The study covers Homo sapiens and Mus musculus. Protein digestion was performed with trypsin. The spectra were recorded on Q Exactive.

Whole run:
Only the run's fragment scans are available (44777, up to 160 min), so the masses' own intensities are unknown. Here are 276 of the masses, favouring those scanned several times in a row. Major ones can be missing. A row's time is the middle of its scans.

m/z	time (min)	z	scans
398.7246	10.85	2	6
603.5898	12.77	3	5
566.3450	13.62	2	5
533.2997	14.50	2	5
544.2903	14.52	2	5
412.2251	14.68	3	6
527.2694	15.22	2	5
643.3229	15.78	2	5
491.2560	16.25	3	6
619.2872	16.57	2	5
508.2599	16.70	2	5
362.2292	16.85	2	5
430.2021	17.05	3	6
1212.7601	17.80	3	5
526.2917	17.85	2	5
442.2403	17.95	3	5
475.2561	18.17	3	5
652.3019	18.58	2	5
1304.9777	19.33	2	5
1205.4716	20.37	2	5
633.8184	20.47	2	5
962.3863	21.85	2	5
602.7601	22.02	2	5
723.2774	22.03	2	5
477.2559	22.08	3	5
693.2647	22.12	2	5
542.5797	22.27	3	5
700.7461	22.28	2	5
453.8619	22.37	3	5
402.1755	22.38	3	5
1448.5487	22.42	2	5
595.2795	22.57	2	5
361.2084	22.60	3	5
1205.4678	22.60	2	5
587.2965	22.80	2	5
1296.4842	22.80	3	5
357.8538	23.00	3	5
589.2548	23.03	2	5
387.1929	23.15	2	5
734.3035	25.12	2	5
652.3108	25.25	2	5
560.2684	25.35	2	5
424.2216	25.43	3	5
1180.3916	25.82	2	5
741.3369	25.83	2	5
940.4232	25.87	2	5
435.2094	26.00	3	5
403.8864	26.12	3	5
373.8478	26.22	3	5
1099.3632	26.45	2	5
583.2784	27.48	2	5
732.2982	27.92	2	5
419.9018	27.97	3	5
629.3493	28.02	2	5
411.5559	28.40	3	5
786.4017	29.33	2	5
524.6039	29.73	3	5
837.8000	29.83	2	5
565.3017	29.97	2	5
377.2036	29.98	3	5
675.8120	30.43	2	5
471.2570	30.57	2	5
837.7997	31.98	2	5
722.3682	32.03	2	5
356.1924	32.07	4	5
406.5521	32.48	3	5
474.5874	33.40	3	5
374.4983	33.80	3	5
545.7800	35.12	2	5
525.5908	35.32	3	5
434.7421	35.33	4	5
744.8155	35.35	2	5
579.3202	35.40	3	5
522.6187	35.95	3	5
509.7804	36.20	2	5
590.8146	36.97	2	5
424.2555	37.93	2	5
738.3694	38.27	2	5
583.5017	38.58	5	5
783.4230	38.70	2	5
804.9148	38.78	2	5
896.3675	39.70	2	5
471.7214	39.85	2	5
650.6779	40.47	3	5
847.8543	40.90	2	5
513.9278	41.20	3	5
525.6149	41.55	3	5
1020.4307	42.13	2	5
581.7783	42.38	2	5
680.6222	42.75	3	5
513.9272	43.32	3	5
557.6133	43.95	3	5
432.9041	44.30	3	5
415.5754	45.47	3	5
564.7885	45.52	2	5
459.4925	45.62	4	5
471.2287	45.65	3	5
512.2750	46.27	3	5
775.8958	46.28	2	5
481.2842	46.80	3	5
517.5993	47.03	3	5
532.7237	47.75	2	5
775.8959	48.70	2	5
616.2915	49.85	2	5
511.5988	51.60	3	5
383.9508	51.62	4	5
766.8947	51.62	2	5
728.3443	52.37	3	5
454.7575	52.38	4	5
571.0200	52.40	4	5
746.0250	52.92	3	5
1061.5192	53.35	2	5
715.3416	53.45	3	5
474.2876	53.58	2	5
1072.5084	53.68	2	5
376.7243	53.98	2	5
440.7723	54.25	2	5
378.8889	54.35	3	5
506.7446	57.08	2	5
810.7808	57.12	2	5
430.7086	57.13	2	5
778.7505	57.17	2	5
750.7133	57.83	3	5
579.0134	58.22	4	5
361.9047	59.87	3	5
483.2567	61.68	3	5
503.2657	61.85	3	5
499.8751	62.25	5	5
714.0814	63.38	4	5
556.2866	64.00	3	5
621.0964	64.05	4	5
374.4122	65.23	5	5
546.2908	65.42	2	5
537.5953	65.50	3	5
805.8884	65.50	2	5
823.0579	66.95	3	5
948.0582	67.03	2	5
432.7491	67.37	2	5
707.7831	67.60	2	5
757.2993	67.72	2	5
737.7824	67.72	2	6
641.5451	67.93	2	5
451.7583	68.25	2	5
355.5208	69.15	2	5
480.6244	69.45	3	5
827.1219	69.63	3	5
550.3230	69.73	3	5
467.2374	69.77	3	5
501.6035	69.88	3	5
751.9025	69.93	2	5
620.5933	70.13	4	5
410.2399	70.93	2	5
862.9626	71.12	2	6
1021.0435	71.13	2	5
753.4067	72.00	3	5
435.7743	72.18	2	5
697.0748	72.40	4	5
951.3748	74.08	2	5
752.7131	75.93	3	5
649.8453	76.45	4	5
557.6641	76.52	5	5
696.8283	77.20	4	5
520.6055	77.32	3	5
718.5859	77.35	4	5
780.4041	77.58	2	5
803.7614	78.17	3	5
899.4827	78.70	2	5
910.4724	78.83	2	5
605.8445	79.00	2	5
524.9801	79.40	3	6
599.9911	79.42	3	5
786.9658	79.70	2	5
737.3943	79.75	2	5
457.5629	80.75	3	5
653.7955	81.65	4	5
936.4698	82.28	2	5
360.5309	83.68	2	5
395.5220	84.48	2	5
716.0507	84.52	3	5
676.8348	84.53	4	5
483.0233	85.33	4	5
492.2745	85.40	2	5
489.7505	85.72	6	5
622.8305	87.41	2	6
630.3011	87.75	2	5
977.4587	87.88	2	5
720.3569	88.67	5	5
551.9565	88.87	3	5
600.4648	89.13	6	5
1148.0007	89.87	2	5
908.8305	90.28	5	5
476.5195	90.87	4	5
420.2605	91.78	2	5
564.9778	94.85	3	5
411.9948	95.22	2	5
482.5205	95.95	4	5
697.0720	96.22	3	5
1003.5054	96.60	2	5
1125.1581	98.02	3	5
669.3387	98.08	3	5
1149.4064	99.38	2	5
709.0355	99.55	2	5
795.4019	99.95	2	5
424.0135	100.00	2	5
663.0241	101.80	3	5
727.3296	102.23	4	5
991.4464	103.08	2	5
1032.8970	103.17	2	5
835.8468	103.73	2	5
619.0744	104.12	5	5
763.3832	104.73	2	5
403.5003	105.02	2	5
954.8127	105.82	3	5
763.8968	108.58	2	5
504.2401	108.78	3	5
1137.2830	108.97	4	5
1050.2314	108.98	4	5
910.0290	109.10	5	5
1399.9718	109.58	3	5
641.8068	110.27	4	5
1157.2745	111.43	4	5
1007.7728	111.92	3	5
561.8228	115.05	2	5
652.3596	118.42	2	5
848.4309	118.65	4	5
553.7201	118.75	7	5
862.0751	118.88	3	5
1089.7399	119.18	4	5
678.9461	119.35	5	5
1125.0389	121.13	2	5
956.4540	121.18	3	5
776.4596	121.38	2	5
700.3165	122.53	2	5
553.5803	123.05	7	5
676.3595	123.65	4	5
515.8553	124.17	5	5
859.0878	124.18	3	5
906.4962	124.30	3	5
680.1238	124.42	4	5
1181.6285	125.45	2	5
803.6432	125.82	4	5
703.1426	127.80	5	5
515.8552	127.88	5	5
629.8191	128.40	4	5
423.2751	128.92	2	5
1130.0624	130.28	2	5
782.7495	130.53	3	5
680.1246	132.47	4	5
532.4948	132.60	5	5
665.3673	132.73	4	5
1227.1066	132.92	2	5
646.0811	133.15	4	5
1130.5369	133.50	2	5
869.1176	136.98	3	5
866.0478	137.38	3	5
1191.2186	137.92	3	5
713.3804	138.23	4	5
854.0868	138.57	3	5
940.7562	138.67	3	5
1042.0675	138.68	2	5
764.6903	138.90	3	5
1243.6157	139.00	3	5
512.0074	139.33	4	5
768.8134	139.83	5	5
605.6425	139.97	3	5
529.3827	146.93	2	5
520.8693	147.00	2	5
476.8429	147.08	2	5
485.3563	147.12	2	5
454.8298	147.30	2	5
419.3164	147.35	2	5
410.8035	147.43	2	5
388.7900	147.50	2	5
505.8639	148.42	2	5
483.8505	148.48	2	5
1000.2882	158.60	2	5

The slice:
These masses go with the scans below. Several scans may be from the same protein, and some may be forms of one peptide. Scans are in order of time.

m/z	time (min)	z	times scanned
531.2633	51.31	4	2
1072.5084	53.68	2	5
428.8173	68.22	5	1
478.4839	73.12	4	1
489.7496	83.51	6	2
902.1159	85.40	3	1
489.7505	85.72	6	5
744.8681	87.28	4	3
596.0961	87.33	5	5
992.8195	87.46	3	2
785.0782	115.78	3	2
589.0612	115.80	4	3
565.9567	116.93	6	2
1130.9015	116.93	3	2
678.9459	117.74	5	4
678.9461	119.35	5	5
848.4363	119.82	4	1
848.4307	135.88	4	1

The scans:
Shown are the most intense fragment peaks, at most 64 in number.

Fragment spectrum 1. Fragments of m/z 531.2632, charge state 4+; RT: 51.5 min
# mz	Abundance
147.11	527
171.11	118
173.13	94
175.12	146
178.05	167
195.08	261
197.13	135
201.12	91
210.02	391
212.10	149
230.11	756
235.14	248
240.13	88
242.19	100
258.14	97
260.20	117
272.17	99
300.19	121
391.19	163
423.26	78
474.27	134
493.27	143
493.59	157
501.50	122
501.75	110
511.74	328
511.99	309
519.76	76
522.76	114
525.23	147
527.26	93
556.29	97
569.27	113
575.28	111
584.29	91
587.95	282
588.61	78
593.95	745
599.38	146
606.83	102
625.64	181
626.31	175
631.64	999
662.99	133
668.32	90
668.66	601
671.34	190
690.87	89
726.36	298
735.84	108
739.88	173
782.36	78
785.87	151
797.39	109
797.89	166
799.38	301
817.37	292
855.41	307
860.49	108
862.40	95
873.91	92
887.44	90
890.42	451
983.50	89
Interpreted peaks:
  631.64 y16+++
  230.11 b2
  593.95 y15+++
  147.11 y1
  890.42 y15++
  855.41 y7
  726.36 y6
  739.88 y12++
  797.89 y13++ isotope
  493.59 y12+++
  785.87 b14++
  212.10 b2-H2O
  171.11 int LG
  260.20 y2
  797.39 y13++
  606.83 y10++
  242.19 y2-H2O
  258.14 int EK
  983.50 y8
  240.13 int EK-H2O
  423.26 y3
Likeliest peptide: TQLGEDHEKTKESSEYLK (99%)
Protein: Clustered mitochondria protein homolog (Cluh, Q5SW19, Mus musculus)

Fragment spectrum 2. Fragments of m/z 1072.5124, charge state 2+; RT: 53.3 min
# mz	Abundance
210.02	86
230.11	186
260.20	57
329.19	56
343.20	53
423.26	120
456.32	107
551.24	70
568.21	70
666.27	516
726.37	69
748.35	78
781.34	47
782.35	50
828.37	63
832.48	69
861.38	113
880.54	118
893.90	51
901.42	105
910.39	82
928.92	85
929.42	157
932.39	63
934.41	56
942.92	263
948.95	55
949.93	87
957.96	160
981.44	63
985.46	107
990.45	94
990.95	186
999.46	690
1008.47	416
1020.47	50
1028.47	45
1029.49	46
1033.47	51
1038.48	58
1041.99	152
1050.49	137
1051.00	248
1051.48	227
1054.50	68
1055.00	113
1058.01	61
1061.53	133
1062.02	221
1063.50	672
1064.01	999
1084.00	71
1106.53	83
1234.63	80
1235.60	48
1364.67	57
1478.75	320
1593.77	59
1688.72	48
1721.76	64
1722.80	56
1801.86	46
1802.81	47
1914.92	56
Relative to scan 1, this peptide measures about 21.99 Da heavier. Recurring here: that scan's b2, y2, y3 and y6. Shifted by that mass, divided by the ion's charge: scan 1's y15++ to 901.42.
Interpreted peaks:
  1064.01 prec-NH3++
  999.46 b17++
  1063.50 prec-H2O++
  666.27 b6
  1478.75 y12
  942.92 b16++
  230.11 b2
  990.95 b17-NH3++
  957.96 y16++
  423.26 y3
  861.38 b15++
  901.42 y15++
  990.45 b17-H2O++
  551.24 b5
  726.37 y6
  1721.76 b15
  1593.77 y13
  260.20 y2
  1914.92 y16
  934.41 b16-NH3++
  948.95 y16-H2O++
  343.20 b3
Likeliest peptide: TQLGEDHEKTKESSEYLK, carrying a sodium ion in place of a proton (+21.982 Da) at an undetermined site (90%)
Protein: Clustered mitochondria protein homolog (Cluh, Q5SW19, Mus musculus)

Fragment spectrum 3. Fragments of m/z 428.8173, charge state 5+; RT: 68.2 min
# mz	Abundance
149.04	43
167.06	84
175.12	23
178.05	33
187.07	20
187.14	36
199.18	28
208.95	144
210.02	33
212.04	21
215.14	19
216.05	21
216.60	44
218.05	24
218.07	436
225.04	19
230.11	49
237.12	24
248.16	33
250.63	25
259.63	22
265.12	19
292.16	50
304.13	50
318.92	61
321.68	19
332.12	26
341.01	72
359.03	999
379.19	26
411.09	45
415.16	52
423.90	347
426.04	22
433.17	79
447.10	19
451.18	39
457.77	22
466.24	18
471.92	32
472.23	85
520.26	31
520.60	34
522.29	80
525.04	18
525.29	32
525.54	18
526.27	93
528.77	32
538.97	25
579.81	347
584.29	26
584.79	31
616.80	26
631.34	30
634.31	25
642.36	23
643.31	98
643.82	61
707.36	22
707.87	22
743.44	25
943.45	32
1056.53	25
Interpreted peaks:
  643.31 y11++
  526.27 y13+++
  472.23 y8++
  433.17 b4-H2O
  451.18 b4
  248.16 y2
  471.92 y12+++
  528.77 y9++
  943.45 y8
  520.26 y9-NH3++
  584.29 y10-NH3++
  332.12 b3-H2O
  379.19 y6++
  1056.53 y9
  634.31 y11-H2O++
  642.36 y5
  707.87 y12++ isotope
  707.36 y12++
  187.07 b2
  321.68 y5++
Likeliest peptide: EGYTIYKTQLGEDHEKTK (99%)
Protein: Clustered mitochondria protein homolog (Cluh, Q5SW19, Mus musculus)

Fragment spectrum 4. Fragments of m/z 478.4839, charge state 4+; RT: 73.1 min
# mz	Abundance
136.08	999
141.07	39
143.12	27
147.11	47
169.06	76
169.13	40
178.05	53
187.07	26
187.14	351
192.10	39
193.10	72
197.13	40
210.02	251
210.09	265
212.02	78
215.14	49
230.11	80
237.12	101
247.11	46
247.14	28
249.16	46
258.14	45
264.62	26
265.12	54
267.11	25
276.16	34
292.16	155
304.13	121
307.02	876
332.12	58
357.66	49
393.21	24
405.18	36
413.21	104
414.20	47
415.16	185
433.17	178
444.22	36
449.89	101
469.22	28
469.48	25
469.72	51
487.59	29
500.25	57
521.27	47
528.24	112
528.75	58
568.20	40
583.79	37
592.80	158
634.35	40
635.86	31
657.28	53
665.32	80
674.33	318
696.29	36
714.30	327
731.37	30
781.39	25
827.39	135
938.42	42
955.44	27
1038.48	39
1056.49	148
Relative to scan 3, this peptide measures about 229.14 Da lighter. Shared peaks include that scan's b2. Shifted by that mass, divided by the ion's charge: scan 3's y5 to 413.21 (y3 here), y6++ to 264.62 (y4++ here), y8 to 714.30 (y6 here), y8++ to 357.66 (y6++ here), y9 to 827.39 (y7 here).
Interpreted peaks:
  136.08 immonium Y
  187.14 int TI-CO
  714.30 y6
  674.33 y11++
  433.17 b4-H2O
  592.80 y10++
  292.16 int YK
  1056.49 y9
  827.39 y7
  528.24 y4
  413.21 y3
  237.12 int YT-CO
  449.89 y11+++
  665.32 y11-H2O++
  230.11 int TQ
  169.06 b2-H2O
  332.12 b3-H2O
  528.75 y9++
  265.12 int YT
  657.28 y5
  215.14 int TI
  357.66 y6++
  147.11 y1
  521.27 int YKTQ
  414.20 y7++
  247.11 int YT-H2O
  258.14 y2-H2O
  938.42 y8-NH3
  197.13 int TI-H2O
  1038.48 y9-H2O
  583.79 y10-H2O++
  696.29 y6-H2O
  276.16 y2
  487.59 y12+++
  469.22 y8-H2O++
  955.44 y8
  264.62 y4++
  187.07 b2
  267.11 int HE
  781.39 y13++
  393.21 int YKT
Likeliest peptide: EGYTIYKTQLGEDHEK (99%)
Protein: Clustered mitochondria protein homolog (Cluh, Q5SW19, Mus musculus)

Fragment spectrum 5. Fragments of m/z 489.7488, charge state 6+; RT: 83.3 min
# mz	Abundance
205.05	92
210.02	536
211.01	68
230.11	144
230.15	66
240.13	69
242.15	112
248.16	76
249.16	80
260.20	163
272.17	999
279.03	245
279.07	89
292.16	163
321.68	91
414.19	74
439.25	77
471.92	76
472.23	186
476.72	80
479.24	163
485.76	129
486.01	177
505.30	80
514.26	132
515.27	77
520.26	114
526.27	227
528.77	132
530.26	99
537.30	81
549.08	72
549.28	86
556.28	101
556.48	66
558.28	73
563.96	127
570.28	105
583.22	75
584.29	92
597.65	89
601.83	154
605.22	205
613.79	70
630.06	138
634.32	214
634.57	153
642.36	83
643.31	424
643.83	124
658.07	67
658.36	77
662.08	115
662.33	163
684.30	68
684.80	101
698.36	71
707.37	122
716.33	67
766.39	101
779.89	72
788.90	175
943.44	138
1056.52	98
Against scan 3, this peptide measures about 793.40 Da heavier. The peaks in common include that scan's y8, y8++, y9, y9++, y11++, y12++, y12+++ and y13+++.
Interpreted peaks:
  643.31 y11++
  526.27 y13+++
  634.32 y11-H2O++
  472.23 y8++
  788.90 y13++
  943.44 y8
  528.77 y9++
  563.96 y14+++
  707.37 y12++
  1056.52 y9
  584.29 y10-NH3++
  321.68 y5++
  597.65 y15+++
  642.36 y5
  505.30 y4
  471.92 y12+++
  248.16 y2
  779.89 y13-H2O++
  698.36 y12-H2O++
  613.79 b11-H2O++
  230.15 y2-H2O
Likeliest peptide: SALQHEKEGYTIYKTQLGEDHEKTK (90%)
Protein: Clustered mitochondria protein homolog (Cluh, Q5SW19, Mus musculus)

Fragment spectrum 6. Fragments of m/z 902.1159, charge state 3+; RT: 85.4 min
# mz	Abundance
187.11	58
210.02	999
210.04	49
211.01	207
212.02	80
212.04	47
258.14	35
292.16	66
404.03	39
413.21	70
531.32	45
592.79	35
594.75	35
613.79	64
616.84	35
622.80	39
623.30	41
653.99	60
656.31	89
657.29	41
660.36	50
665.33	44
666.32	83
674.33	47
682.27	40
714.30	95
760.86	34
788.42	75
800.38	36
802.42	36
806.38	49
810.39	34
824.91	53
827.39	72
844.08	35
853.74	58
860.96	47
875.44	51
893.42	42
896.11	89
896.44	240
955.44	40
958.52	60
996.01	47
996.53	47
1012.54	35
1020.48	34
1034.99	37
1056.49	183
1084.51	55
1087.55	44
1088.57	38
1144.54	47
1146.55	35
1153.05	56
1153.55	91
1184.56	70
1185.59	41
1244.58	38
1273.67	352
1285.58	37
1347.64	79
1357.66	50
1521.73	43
Against scan 4, this peptide measures about 793.42 Da heavier. Recurring here: that scan's y3, y6, y7, y8, y9, y10++ and y11++.
Interpreted peaks:
  896.44 prec-NH3+++
  1056.49 y9
  714.30 y6
  1153.55 y19++ isotope
  896.11 prec-H2O+++
  666.32 b6
  1347.64 y11
  827.39 y7
  413.21 y3
  613.79 b11-H2O++
  1153.05 y19++
  1084.51 y18++
  824.91 b14++
  875.44 b15++
  1357.66 b12
  674.33 y11++
  996.01 b17++
  1144.54 y19-NH3++
  665.33 y11-H2O++
  623.30 b11++ isotope
  955.44 y8
  622.80 b11++
  1244.58 b11
  1146.55 b20++
  592.79 y10++
  258.14 y2-H2O
  760.86 b13++
Likeliest peptide: SALQHEKEGYTIYKTQLGEDHEK (99%)
Protein: Clustered mitochondria protein homolog (Cluh, Q5SW19, Mus musculus)

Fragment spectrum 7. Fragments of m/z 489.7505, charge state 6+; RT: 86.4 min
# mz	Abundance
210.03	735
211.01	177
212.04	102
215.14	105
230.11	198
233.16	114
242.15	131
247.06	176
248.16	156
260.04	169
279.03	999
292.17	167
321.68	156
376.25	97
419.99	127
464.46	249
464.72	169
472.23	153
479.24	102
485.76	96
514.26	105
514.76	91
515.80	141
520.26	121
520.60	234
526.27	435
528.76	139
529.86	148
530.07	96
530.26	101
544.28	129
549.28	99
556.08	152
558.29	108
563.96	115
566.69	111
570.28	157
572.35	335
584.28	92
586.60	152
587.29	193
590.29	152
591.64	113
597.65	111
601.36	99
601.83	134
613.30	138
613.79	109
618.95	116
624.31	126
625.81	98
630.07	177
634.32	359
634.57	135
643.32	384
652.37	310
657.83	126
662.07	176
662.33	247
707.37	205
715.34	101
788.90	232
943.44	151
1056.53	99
Same precursor as scan 5, but 3 min later. Recurring here: that scan's y9, y9++, y11++, y12++, y13++, y13+++, y14+++ and y15+++.
Interpreted peaks:
  526.27 y13+++
  643.32 y11++
  634.32 y11-H2O++
  788.90 y13++
  707.37 y12++
  248.16 y2
  321.68 y5++
  472.23 y8++
  943.44 y8
  528.76 y9++
  520.26 y9-NH3++
  563.96 y14+++
  597.65 y15+++
  613.79 b11-H2O++
  1056.53 y9
  376.25 y3
  584.28 y10-NH3++
Likeliest peptide: SALQHEKEGYTIYKTQLGEDHEKTK (90%)
Protein: Clustered mitochondria protein homolog (Cluh, Q5SW19, Mus musculus)

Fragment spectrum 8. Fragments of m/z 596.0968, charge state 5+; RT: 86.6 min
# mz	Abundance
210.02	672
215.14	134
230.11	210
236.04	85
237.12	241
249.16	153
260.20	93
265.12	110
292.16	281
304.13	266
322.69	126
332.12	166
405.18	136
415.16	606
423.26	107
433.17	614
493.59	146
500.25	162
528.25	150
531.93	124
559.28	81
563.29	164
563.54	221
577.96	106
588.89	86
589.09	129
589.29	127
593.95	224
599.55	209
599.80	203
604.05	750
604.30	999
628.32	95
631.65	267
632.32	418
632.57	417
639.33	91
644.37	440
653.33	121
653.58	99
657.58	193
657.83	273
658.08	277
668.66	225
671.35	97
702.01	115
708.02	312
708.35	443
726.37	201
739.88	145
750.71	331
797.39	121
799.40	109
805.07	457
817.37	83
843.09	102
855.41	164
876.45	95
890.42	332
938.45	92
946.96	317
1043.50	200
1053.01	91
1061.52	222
Relative to scan 3, the neutral mass is about 836.40 Da heavier. Moved by the same mass, divided by the ion's charge: scan 3's y5++ to 739.88 (y12++ here), y6++ to 797.39 (y13++ here), y8++ to 890.42 (y15++ here), y12+++ to 750.71 (y19+++ here), y13+++ to 805.07 (y20+++ here).
Interpreted peaks:
  433.17 b4-H2O
  805.07 y20+++
  708.35 y6-H2O
  890.42 y15++
  750.71 y19+++
  946.96 b16++
  708.02 b18+++
  631.65 b16+++
  593.95 y15+++
  1061.52 b18++
  726.37 y6
  332.12 b3-H2O
  493.59 y12+++
  739.88 y12++
  531.93 y13+++
  797.39 y13++
  423.26 y3
  671.35 y11++
  876.45 y22+++
  260.20 y2
  938.45 b8-H2O
  639.33 y5
  1053.01 b18-NH3++
Likeliest peptide: EGYTIYKTQLGEDHEKTKESSEYLK (99%)
Protein: Clustered mitochondria protein homolog (Cluh, Q5SW19, Mus musculus)

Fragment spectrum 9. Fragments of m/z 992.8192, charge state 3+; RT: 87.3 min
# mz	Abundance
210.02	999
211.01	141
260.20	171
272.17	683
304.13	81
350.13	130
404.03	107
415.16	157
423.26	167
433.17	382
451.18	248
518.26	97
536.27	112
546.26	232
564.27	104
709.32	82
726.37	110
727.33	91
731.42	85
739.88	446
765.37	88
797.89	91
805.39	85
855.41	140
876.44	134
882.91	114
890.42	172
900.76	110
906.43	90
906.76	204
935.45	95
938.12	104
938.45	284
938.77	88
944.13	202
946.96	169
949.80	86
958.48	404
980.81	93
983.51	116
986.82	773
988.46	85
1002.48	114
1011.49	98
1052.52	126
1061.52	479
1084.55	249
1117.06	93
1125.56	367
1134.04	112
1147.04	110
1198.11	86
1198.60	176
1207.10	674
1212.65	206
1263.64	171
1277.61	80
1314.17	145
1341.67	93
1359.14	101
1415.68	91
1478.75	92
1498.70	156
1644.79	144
The same neutral mass as scan 8, at another charge. Shared peaks include scan 8's b16++, b18++, y2, y3, y6, y12++, y15++ and y22+++.
Interpreted peaks:
  986.82 prec-H2O+++
  1207.10 y20++
  1061.52 b18++
  739.88 y12++
  433.17 b4-H2O
  1125.56 y19++
  1084.55 b9
  451.18 b4
  546.26 b5-H2O
  1212.65 y10
  1198.60 y20-NH3++
  890.42 y15++
  1263.64 y21++
  260.20 y2
  946.96 b16++
  423.26 y3
  1498.70 b13
  1314.17 y22++
  855.41 b7
  876.44 y22+++
  350.13 b3
  1052.52 b18-H2O++
  983.51 y8
  882.91 b15++
  1002.48 y17-NH3++
  726.37 y6
  564.27 b5
  1359.14 b23++
  1117.06 b19-H2O++
  1478.75 y12
  727.33 b6
  1415.68 b24++
  1198.11 y20-H2O++
  949.80 y24+++
  709.32 b6-H2O
  1277.61 b22++
Likeliest peptide: EGYTIYKTQLGEDHEKTKESSEYLK (99%)
Protein: Clustered mitochondria protein homolog (Cluh, Q5SW19, Mus musculus)

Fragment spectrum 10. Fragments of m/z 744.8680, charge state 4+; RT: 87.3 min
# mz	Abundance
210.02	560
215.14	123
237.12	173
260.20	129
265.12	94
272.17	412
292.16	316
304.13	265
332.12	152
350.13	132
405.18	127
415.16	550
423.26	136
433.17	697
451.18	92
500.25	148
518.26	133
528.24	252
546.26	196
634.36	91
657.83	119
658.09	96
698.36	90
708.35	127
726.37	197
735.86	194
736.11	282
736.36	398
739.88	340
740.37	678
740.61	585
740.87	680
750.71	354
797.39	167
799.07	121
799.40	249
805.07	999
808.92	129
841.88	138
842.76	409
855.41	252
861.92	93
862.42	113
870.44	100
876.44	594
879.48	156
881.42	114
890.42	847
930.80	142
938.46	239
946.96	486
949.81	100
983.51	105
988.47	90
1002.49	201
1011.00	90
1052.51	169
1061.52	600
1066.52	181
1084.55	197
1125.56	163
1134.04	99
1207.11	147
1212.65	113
Same neutral mass as scan 8, at another charge. Shared peaks include scan 8's y3, y6, y12++, y13++, y15++, y19+++, y20+++ and y22+++.
Interpreted peaks:
  805.07 y20+++
  890.42 y15++
  433.17 b4-H2O
  740.87 prec-NH3++++ isotope
  740.37 prec-H2O++++
  1061.52 b18++
  876.44 y22+++
  740.61 prec-NH3++++
  946.96 b16++
  842.76 y21+++
  750.71 y19+++
  739.88 y12++
  292.16 int YK
  938.46 b8-H2O
  1002.49 y17-NH3++
  726.37 y6
  1084.55 b9
  546.26 b5-H2O
  1066.52 b9-H2O
  237.12 int YT-CO
  1052.51 b18-H2O++
  797.39 y13++
  1125.56 y19++
  332.12 b3-H2O
  1207.11 y20++
  930.80 y23+++
  423.26 y3
  350.13 b3
  260.20 y2
  708.35 y6-H2O
  215.14 int TI
  881.42 y15-H2O++
  1212.65 y10
  862.42 y14++ isotope
  983.51 y8
  949.81 y24+++
  265.12 int YT
  861.92 y14++
  451.18 b4
  1011.00 y17++
  988.47 b17-H2O++
  698.36 y23++++
Likeliest peptide: EGYTIYKTQLGEDHEKTKESSEYLK (99%)
Protein: Clustered mitochondria protein homolog (Cluh, Q5SW19, Mus musculus)

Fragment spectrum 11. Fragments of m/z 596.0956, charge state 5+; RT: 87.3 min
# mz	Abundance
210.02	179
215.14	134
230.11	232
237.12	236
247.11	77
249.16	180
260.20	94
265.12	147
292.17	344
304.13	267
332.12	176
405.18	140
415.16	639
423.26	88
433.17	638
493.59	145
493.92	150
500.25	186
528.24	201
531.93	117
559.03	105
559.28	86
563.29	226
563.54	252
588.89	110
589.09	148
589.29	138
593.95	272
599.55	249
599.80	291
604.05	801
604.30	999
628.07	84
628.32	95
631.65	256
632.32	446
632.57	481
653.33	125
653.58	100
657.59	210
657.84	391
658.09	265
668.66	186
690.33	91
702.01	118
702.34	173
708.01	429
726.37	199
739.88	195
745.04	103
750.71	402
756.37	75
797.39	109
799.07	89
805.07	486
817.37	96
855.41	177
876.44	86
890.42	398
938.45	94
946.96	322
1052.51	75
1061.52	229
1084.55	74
Same neutral mass as scan 10, in a different charge state and at about the same time. Shared peaks include that scan's y3, y6, y12++, y13++, y15++, y19+++, y20+++ and y22+++.
Interpreted peaks:
  433.17 b4-H2O
  805.07 y20+++
  708.01 b18+++
  750.71 y19+++
  890.42 y15++
  946.96 b16++
  593.95 y15+++
  631.65 b16+++
  1061.52 b18++
  726.37 y6
  739.88 y12++
  332.12 b3-H2O
  493.92 y12+++ isotope
  493.59 y12+++
  531.93 y13+++
  797.39 y13++
  938.45 b8-H2O
  260.20 y2
  423.26 y3
  876.44 y22+++
  1052.51 b18-H2O++
  1084.55 y9
Likeliest peptide: EGYTIYKTQLGEDHEKTKESSEYLK (99%)
Protein: Clustered mitochondria protein homolog (Cluh, Q5SW19, Mus musculus)

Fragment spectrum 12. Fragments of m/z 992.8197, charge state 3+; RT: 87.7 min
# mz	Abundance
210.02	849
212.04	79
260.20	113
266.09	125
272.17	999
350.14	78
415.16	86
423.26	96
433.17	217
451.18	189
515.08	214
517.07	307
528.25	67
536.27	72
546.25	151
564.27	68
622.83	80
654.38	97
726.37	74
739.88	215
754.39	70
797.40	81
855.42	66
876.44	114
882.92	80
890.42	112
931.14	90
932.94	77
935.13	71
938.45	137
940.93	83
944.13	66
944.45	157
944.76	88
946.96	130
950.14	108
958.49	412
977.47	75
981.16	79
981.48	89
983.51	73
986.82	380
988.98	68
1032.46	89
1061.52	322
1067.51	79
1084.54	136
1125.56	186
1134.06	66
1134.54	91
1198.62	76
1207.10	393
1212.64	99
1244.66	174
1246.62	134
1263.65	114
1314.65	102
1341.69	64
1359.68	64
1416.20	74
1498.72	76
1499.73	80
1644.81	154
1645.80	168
The same precursor as scan 9 and at about the same time. Recurring here: that scan's y8, y10, y12++, y15++, y19++, y20++, y21++ and y22+++.
Interpreted peaks:
  1207.10 y20++
  986.82 prec-H2O+++
  1061.52 b18++
  433.17 b4-H2O
  739.88 y12++
  451.18 b4
  1125.56 y19++
  546.25 b5-H2O
  938.45 b8-H2O
  1084.54 b9
  946.96 b16++
  1263.65 y21++
  876.44 y22+++
  260.20 y2
  890.42 y15++
  1212.64 y10
  423.26 y3
  797.40 y13++
  1499.73 b13 isotope
  882.92 b15++
  1067.51 b9-NH3
  350.14 b3
  1498.72 b13
  726.37 y6
  983.51 y8
  536.27 a5
  988.98 b17-NH3++
  564.27 b5
  855.42 b7
  1341.69 y11
Likeliest peptide: EGYTIYKTQLGEDHEKTKESSEYLK (99%)
Protein: Clustered mitochondria protein homolog (Cluh, Q5SW19, Mus musculus)

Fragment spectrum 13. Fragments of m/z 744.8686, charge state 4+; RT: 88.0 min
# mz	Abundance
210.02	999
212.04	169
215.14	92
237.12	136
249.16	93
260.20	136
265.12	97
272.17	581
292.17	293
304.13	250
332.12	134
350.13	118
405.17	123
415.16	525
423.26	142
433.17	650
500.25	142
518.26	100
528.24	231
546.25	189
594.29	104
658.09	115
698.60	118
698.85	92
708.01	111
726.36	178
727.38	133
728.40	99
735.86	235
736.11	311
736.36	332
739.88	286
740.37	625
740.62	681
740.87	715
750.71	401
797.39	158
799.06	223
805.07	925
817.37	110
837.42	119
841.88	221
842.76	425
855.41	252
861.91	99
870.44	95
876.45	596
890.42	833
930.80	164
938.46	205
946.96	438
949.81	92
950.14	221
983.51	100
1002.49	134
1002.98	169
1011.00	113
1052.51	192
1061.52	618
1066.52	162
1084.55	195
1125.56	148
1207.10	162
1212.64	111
Same neutral mass as scan 8, at another charge. Recurring here: that scan's y3, y6, y12++, y13++, y15++, y19+++, y20+++ and y22+++.
Interpreted peaks:
  805.07 y20+++
  890.42 y15++
  740.87 prec-NH3++++ isotope
  740.62 prec-NH3++++
  433.17 b4-H2O
  740.37 prec-H2O++++
  1061.52 b18++
  876.45 y22+++
  946.96 b16++
  842.76 y21+++
  750.71 y19+++
  292.17 int YK
  739.88 y12++
  855.41 b7
  950.14 y24+++ isotope
  938.46 b8-H2O
  1084.55 b9
  1052.51 b18-H2O++
  546.25 b5-H2O
  726.36 y6
  930.80 y23+++
  1207.10 y20++
  1066.52 b9-H2O
  797.39 y13++
  1125.56 y19++
  423.26 y3
  260.20 y2
  237.12 int YT-CO
  332.12 b3-H2O
  1002.49 y17-NH3++
  837.42 b7-H2O
  350.13 b3
  1011.00 y17++
  708.01 b18+++
  1212.64 y10
  983.51 y8
  861.91 y14++
  265.12 int YT
  215.14 int TI
  949.81 y24+++
Likeliest peptide: EGYTIYKTQLGEDHEKTKESSEYLK (99%)
Protein: Clustered mitochondria protein homolog (Cluh, Q5SW19, Mus musculus)

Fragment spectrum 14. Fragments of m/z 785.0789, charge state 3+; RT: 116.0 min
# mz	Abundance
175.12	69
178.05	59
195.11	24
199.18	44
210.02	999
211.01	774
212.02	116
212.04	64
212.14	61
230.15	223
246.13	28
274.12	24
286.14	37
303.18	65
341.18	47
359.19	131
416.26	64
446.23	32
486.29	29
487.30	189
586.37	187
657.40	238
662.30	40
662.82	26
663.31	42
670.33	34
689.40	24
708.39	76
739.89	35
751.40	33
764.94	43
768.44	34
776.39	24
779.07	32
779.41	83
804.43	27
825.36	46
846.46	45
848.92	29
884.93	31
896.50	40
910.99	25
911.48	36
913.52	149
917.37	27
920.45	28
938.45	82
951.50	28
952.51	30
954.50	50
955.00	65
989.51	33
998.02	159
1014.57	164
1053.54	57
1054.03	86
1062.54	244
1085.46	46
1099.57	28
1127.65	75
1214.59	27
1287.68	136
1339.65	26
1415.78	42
Interpreted peaks:
  1062.54 y18++
  657.40 y6
  230.15 b2
  487.30 y4
  586.37 y5
  1014.57 y9
  998.02 y17++
  913.52 y8
  1287.68 y11
  359.19 b3
  1054.03 y18-NH3++
  779.41 prec-NH3+++
  938.45 b8
  708.39 y12++
  1127.65 y10
  175.12 y1
  955.00 y16++ isotope
  303.18 y2
  416.26 y3
  212.14 b2-H2O
  1053.54 y18-H2O++
  954.50 y16++
  341.18 b3-H2O
  825.36 b7
  846.46 y14++
  764.94 y13++
  1415.78 y12
  896.50 y8-NH3
  662.30 b6
  768.44 y7-NH3
  670.33 b11++
  751.40 y19+++
  989.51 y17-NH3++
  779.07 prec-H2O+++
  446.23 b4
  848.92 b14++
  246.13 int C[+57.0215]L-CO
  1339.65 b11
  910.99 y15++
  274.12 int C[+57.0215]L
Likeliest peptide: TKESSEYLKC[+57.0215]LTQQAVALQR (99%)
Protein: Clustered mitochondria protein homolog (Cluh, Q5SW19, Mus musculus)

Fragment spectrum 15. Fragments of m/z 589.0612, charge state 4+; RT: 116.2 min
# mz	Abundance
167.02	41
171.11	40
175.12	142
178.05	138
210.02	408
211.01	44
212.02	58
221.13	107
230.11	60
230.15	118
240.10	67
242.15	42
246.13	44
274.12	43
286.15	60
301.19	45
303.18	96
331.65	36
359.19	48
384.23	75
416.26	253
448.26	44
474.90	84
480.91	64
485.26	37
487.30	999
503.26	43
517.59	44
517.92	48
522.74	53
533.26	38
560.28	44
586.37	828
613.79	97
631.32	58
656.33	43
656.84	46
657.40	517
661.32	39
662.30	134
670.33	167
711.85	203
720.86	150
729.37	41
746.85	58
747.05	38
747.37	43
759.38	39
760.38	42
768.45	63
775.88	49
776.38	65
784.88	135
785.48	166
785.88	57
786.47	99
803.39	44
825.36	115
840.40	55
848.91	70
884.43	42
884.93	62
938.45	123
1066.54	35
The same neutral mass as scan 14, at another charge and at about the same time. The peaks in common include that scan's b11++, b14++, y1, y2, y3, y4, y5 and y6.
Interpreted peaks:
  487.30 y4
  586.37 y5
  657.40 y6
  416.26 y3
  711.85 b12-H2O++
  670.33 b11++
  720.86 b12++
  175.12 y1
  784.88 b13++
  662.30 b6
  938.45 b8
  230.15 b2
  825.36 b7
  613.79 b10++
  303.18 y2
  848.91 b14++
  776.38 b13-NH3++
  480.91 b12+++
  884.93 b15++ isotope
  286.15 y2-NH3
  230.11 int TQ
  840.40 b14-NH3++
  775.88 b13-H2O++
  359.19 b3
  246.13 int C[+57.0215]L-CO
  274.12 int C[+57.0215]L
  503.26 int KC[+57.0215]LT
  242.15 int LQ
  884.43 b15++
  171.11 int AV
  661.32 b11-H2O++
  533.26 b5
  331.65 b6++
  1066.54 b9
Likeliest peptide: TKESSEYLKC[+57.0215]LTQQAVALQR (99%)
Protein: Clustered mitochondria protein homolog (Cluh, Q5SW19, Mus musculus)

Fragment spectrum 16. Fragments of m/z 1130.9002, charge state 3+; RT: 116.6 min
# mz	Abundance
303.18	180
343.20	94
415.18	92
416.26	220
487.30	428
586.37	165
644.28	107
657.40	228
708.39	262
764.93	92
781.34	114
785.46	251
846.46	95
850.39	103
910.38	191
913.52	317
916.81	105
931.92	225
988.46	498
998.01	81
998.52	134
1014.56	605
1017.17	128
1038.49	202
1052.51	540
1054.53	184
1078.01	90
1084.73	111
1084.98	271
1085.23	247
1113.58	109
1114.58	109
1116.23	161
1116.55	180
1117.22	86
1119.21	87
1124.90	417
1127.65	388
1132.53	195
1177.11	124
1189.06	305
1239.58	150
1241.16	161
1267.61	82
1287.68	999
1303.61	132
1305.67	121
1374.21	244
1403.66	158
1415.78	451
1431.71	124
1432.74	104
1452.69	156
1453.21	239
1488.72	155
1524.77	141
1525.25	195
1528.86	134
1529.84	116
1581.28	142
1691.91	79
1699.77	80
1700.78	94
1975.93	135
Compared with scan 15, the neutral mass is about 1037.46 Da heavier. Shared peaks include that scan's y2, y3, y4, y5 and y6. Moved by the same mass, divided by the ion's charge: that scan's b2 to 1267.61 (b11 here), b6 to 1699.77 (b15 here), b6++ to 850.39 (b15++ here), b8 to 1975.93 (b17 here), b10++ to 1132.53 (b19++ here).
Interpreted peaks:
  1287.68 y11
  1014.56 y9
  1052.51 b18++
  988.46 b17++
  1415.78 y12
  487.30 y4
  1124.90 prec-H2O+++
  1127.65 y10
  913.52 y8
  1189.06 b20++
  708.39 y12++
  785.46 y7
  1374.21 y23++
  657.40 y6
  931.92 b16++
  416.26 y3
  1038.49 b9
  1132.53 b19++
  910.38 b8
  1054.53 y27+++
  303.18 y2
  586.37 y5
  1241.16 y21++
  1452.69 b25++
  1239.58 b21++
  1581.28 y27++
  1524.77 y26++
  1975.93 b17
  1528.86 y13
  1303.61 b22++
  1431.71 y24++
  1177.11 y20++
  1305.67 y22++
  781.34 b7
  644.28 b6
  850.39 b15++
  846.46 y14++
  1700.78 b15 isotope
  343.20 b3
  764.93 y13++
  415.18 int LGED
  1267.61 b11
  998.01 y17++
  1699.77 b15
  1691.91 y14
Likeliest peptide: TQLGEDHEKTKESSEYLKC[+57.0215]LTQQAVALQR (99%)
Protein: Clustered mitochondria protein homolog (Cluh, Q5SW19, Mus musculus)

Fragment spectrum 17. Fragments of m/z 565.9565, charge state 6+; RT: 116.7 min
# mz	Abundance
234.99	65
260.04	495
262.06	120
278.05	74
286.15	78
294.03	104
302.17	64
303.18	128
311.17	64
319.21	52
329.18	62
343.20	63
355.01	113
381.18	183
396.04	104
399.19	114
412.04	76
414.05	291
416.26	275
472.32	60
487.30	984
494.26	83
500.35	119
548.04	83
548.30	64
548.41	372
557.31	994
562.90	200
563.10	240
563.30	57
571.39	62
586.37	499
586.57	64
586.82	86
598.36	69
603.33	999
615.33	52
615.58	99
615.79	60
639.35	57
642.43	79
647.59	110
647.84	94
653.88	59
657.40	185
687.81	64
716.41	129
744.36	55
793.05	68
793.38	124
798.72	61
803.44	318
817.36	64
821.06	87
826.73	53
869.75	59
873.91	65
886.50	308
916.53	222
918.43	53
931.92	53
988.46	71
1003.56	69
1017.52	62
The same neutral mass as scan 16, in a different charge state and at about the same time. Shared peaks include that scan's b3, b16++, b17++, y2, y3, y4, y5 and y6.
Interpreted peaks:
  487.30 y4
  586.37 y5
  416.26 y3
  657.40 y6
  303.18 y2
  793.38 b20+++ isotope
  286.15 y2-NH3
  988.46 b17++
  793.05 b20+++
  343.20 b3
  931.92 b16++
  826.73 b21+++
Likeliest peptide: TQLGEDHEKTKESSEYLKC[+57.0215]LTQQAVALQR (90%)
Protein: Clustered mitochondria protein homolog (Cluh, Q5SW19, Mus musculus)

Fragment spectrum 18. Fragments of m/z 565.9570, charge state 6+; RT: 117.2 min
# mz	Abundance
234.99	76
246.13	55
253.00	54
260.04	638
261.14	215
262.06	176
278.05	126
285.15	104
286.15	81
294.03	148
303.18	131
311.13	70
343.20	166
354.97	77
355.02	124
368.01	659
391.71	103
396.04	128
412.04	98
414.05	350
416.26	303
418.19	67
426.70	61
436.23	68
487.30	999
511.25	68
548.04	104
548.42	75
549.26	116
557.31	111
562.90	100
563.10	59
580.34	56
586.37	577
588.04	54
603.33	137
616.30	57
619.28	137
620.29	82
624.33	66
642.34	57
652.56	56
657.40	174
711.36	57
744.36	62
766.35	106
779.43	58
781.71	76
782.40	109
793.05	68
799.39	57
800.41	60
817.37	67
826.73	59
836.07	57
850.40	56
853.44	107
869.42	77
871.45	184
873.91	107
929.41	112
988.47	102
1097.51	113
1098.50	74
Same precursor as scan 17. Recurring here: that scan's b17++, b20+++, b21+++, y2, y3, y4, y5 and y6.
Interpreted peaks:
  487.30 y4
  586.37 y5
  416.26 y3
  657.40 y6
  343.20 b3
  303.18 y2
  988.47 b17++
  286.15 y2-NH3
  869.42 b22+++
  793.05 b20+++
  511.25 b5-H2O
  826.73 b21+++
  850.40 b15++
Likeliest peptide: TQLGEDHEKTKESSEYLKC[+57.0215]LTQQAVALQR (90%)
Protein: Clustered mitochondria protein homolog (Cluh, Q5SW19, Mus musculus)

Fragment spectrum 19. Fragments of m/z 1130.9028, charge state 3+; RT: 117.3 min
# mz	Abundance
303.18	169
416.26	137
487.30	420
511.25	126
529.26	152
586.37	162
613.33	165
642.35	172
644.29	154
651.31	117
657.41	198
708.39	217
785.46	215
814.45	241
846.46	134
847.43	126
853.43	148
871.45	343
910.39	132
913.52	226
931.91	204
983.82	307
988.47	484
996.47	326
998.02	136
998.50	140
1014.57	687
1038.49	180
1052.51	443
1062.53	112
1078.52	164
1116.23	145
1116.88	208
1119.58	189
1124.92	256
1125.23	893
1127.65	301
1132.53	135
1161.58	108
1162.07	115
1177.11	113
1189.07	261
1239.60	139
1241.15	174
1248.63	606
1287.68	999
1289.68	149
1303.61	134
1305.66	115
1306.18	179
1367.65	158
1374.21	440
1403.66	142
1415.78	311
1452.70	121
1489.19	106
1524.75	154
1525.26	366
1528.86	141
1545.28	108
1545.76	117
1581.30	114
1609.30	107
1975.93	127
The same precursor as scan 16. Shared peaks include that scan's y14++, y17++, y20++, y21++, y22++, y23++, y26++ and y27++.
Interpreted peaks:
  1287.68 y11
  1125.23 prec-NH3+++
  1014.57 y9
  988.47 b17++
  1052.51 b18++
  1374.21 y23++
  487.30 y4
  1525.26 y26++ isotope
  1415.78 y12
  1127.65 y10
  1189.07 b20++
  913.52 y8
  708.39 y12++
  785.46 y7
  931.91 b16++
  657.41 y6
  1038.49 b9
  1241.15 y21++
  303.18 y2
  586.37 y5
  1367.65 b23++
  644.29 b6
  1524.75 y26++
  529.26 b5
  1528.86 y13
  1239.60 b21++
  416.26 y3
  998.02 y17++
  1132.53 b19++
  846.46 y14++
  1303.61 b22++
  910.39 b8
  1975.93 b17
  511.25 b5-H2O
  1452.70 b25++
  1305.66 y22++
  1581.30 y27++
  1177.11 y20++
  1062.53 y18++
Likeliest peptide: TQLGEDHEKTKESSEYLKC[+57.0215]LTQQAVALQR (99%)
Protein: Clustered mitochondria protein homolog (Cluh, Q5SW19, Mus musculus)

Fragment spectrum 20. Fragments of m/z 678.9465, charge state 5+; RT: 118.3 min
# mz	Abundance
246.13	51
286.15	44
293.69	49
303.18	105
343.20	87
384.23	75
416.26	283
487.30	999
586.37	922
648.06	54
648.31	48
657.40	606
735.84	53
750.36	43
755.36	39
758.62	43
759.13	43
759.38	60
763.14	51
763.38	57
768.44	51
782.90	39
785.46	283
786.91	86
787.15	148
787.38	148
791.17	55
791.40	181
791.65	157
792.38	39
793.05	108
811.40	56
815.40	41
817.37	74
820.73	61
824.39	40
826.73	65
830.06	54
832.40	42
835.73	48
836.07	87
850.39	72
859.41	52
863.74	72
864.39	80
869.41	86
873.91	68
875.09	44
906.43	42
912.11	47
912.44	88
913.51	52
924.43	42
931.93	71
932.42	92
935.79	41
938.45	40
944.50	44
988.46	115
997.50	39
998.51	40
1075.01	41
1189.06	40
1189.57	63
The same neutral mass as scan 17, at another charge, but 2 min later. Shared peaks include that scan's b17++, b20+++, b21+++, y2, y3, y4, y5 and y6.
Interpreted peaks:
  487.30 y4
  586.37 y5
  657.40 y6
  416.26 y3
  785.46 y7
  988.46 b17++
  793.05 b20+++
  303.18 y2
  932.42 b16++ isotope
  912.44 b23+++ isotope
  343.20 b3
  869.41 b22+++
  850.39 b15++
  931.93 b16++
  826.73 b21+++
  1189.57 b20++ isotope
  768.44 y7-NH3
  293.69 y5++
  912.11 b23+++
  286.15 y2-NH3
  935.79 b24+++
  1189.06 b20++
  755.36 b19+++
Likeliest peptide: TQLGEDHEKTKESSEYLKC[+57.0215]LTQQAVALQR (90%)
Protein: Clustered mitochondria protein homolog (Cluh, Q5SW19, Mus musculus)

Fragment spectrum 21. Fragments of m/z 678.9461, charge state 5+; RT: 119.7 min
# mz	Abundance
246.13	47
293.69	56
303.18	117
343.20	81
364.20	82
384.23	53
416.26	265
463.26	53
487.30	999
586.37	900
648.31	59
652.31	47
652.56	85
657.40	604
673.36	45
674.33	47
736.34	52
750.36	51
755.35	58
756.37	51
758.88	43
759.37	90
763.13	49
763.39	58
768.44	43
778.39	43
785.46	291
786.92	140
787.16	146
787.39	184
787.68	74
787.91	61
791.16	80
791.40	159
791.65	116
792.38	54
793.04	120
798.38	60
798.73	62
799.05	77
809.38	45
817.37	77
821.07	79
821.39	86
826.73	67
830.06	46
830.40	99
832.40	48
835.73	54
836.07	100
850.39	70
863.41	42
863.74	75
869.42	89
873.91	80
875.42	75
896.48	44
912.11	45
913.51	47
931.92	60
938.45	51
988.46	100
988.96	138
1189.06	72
The same neutral mass as scan 17, in a different charge state, but 3 min later. Recurring here: scan 17's b17++, b20+++, b21+++, y2, y3, y4, y5 and y6.
Interpreted peaks:
  487.30 y4
  586.37 y5
  657.40 y6
  785.46 y7
  416.26 y3
  988.96 b17++ isotope
  793.04 b20+++
  303.18 y2
  988.46 b17++
  869.42 b22+++
  343.20 b3
  1189.06 b20++
  850.39 b15++
  826.73 b21+++
  931.92 b16++
  755.35 b19+++
  293.69 y5++
  913.51 y8
  912.11 b23+++
  896.48 y8-NH3
  768.44 y7-NH3
Likeliest peptide: TQLGEDHEKTKESSEYLKC[+57.0215]LTQQAVALQR (90%)
Protein: Clustered mitochondria protein homolog (Cluh, Q5SW19, Mus musculus)

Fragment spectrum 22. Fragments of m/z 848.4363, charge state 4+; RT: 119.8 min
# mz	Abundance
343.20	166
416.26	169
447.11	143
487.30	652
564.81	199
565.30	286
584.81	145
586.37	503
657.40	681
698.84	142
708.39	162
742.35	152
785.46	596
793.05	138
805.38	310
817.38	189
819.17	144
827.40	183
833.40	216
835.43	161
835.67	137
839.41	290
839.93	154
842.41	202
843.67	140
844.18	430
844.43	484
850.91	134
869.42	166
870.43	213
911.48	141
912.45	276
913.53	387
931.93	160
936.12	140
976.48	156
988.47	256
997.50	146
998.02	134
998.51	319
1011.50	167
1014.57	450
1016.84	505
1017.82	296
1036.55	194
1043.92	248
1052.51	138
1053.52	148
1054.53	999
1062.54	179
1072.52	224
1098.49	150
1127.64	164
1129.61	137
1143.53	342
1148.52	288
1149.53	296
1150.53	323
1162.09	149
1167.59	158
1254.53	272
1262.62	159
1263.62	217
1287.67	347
The same neutral mass as scan 18, at another charge, but 3 min later. The peaks in common include that scan's b3, b17++, b20+++, b22+++, y3, y4, y5 and y6.
Interpreted peaks:
  1054.53 y27+++
  657.40 y6
  487.30 y4
  785.46 y7
  1016.84 y26+++
  586.37 y5
  844.43 prec-NH3++++ isotope
  1014.57 y9
  844.18 prec-NH3++++
  913.53 y8
  1287.67 y11
  988.47 b17++
  1062.54 y18++
  416.26 y3
  869.42 b22+++
  343.20 b3
  1127.64 y10
  708.39 y12++
  931.93 b16++
  742.35 b13++
  1053.52 y18-H2O++
  698.84 b12++
  1052.51 b18++
  793.05 b20+++
  998.02 y17++
Likeliest peptide: TQLGEDHEKTKESSEYLKC[+57.0215]LTQQAVALQR (90%)
Protein: Clustered mitochondria protein homolog (Cluh, Q5SW19, Mus musculus)

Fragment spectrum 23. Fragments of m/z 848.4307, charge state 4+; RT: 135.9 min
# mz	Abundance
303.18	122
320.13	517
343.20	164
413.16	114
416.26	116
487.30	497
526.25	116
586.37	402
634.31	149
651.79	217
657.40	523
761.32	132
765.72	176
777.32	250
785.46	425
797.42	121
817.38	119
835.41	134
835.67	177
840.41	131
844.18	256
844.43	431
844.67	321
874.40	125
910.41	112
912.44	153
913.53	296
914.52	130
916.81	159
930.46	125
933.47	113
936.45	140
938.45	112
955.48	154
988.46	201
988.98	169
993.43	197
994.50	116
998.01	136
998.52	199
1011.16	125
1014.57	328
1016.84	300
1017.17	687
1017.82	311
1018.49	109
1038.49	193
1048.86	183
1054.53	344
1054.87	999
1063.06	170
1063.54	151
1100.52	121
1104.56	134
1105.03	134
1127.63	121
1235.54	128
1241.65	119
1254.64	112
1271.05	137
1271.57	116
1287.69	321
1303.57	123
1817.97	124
The same neutral mass as scan 21, in a different charge state, but 16 min later. Recurring here: that scan's b17++, y2, y3, y4, y5, y6, y7 and y8.
Interpreted peaks:
  1054.87 y27+++ isotope
  1017.17 y26+++ isotope
  657.40 y6
  487.30 y4
  844.43 prec-NH3++++ isotope
  785.46 y7
  586.37 y5
  1054.53 y27+++
  1014.57 y9
  1287.69 y11
  1016.84 y26+++
  913.53 y8
  844.18 prec-NH3++++
  988.46 b17++
  998.52 y17++ isotope
  1038.49 b9
  343.20 b3
  634.31 b11++
  998.01 y17++
  303.18 y2
  1127.63 y10
  416.26 y3
Likeliest peptide: TQLGEDHEKTKESSEYLKC[+57.0215]LTQQAVALQR (99%)
Protein: Clustered mitochondria protein homolog (Cluh, Q5SW19, Mus musculus)

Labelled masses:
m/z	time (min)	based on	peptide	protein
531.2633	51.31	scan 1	TQLGEDHEKTKESSEYLK	Cluh
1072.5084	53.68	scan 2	TQLGEDHEKTKESSEYLK, carrying a sodium ion in place of a proton (+21.982 Da) at an undetermined site	Cluh
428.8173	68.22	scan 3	EGYTIYKTQLGEDHEKTK	Cluh
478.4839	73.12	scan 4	EGYTIYKTQLGEDHEK	Cluh
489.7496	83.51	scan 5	SALQHEKEGYTIYKTQLGEDHEKTK	Cluh
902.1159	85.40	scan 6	SALQHEKEGYTIYKTQLGEDHEK	Cluh
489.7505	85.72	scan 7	SALQHEKEGYTIYKTQLGEDHEKTK	Cluh
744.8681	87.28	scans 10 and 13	EGYTIYKTQLGEDHEKTKESSEYLK	Cluh
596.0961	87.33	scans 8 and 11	EGYTIYKTQLGEDHEKTKESSEYLK	Cluh
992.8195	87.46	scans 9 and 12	EGYTIYKTQLGEDHEKTKESSEYLK	Cluh
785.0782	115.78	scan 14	TKESSEYLKC[+57.0215]LTQQAVALQR	Cluh
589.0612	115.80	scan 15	TKESSEYLKC[+57.0215]LTQQAVALQR	Cluh
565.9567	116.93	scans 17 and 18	TQLGEDHEKTKESSEYLKC[+57.0215]LTQQAVALQR	Cluh
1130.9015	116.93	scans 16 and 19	TQLGEDHEKTKESSEYLKC[+57.0215]LTQQAVALQR	Cluh
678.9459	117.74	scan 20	TQLGEDHEKTKESSEYLKC[+57.0215]LTQQAVALQR	Cluh
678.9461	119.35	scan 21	TQLGEDHEKTKESSEYLKC[+57.0215]LTQQAVALQR	Cluh
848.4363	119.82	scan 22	TQLGEDHEKTKESSEYLKC[+57.0215]LTQQAVALQR	Cluh
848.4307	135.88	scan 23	TQLGEDHEKTKESSEYLKC[+57.0215]LTQQAVALQR	Cluh

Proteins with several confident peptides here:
- Scans 1, 2, 3, 4, 5, 6, 7, 8, 9, 10, 11, 12, 13, 14, 15, 16, 17, 18, 19, 20, 21, 22 and 23: 8 peptides of Clustered mitochondria protein homolog (Cluh, Q5SW19, Mus musculus). These scans cover residues 1166-1208 of its 1315 residues.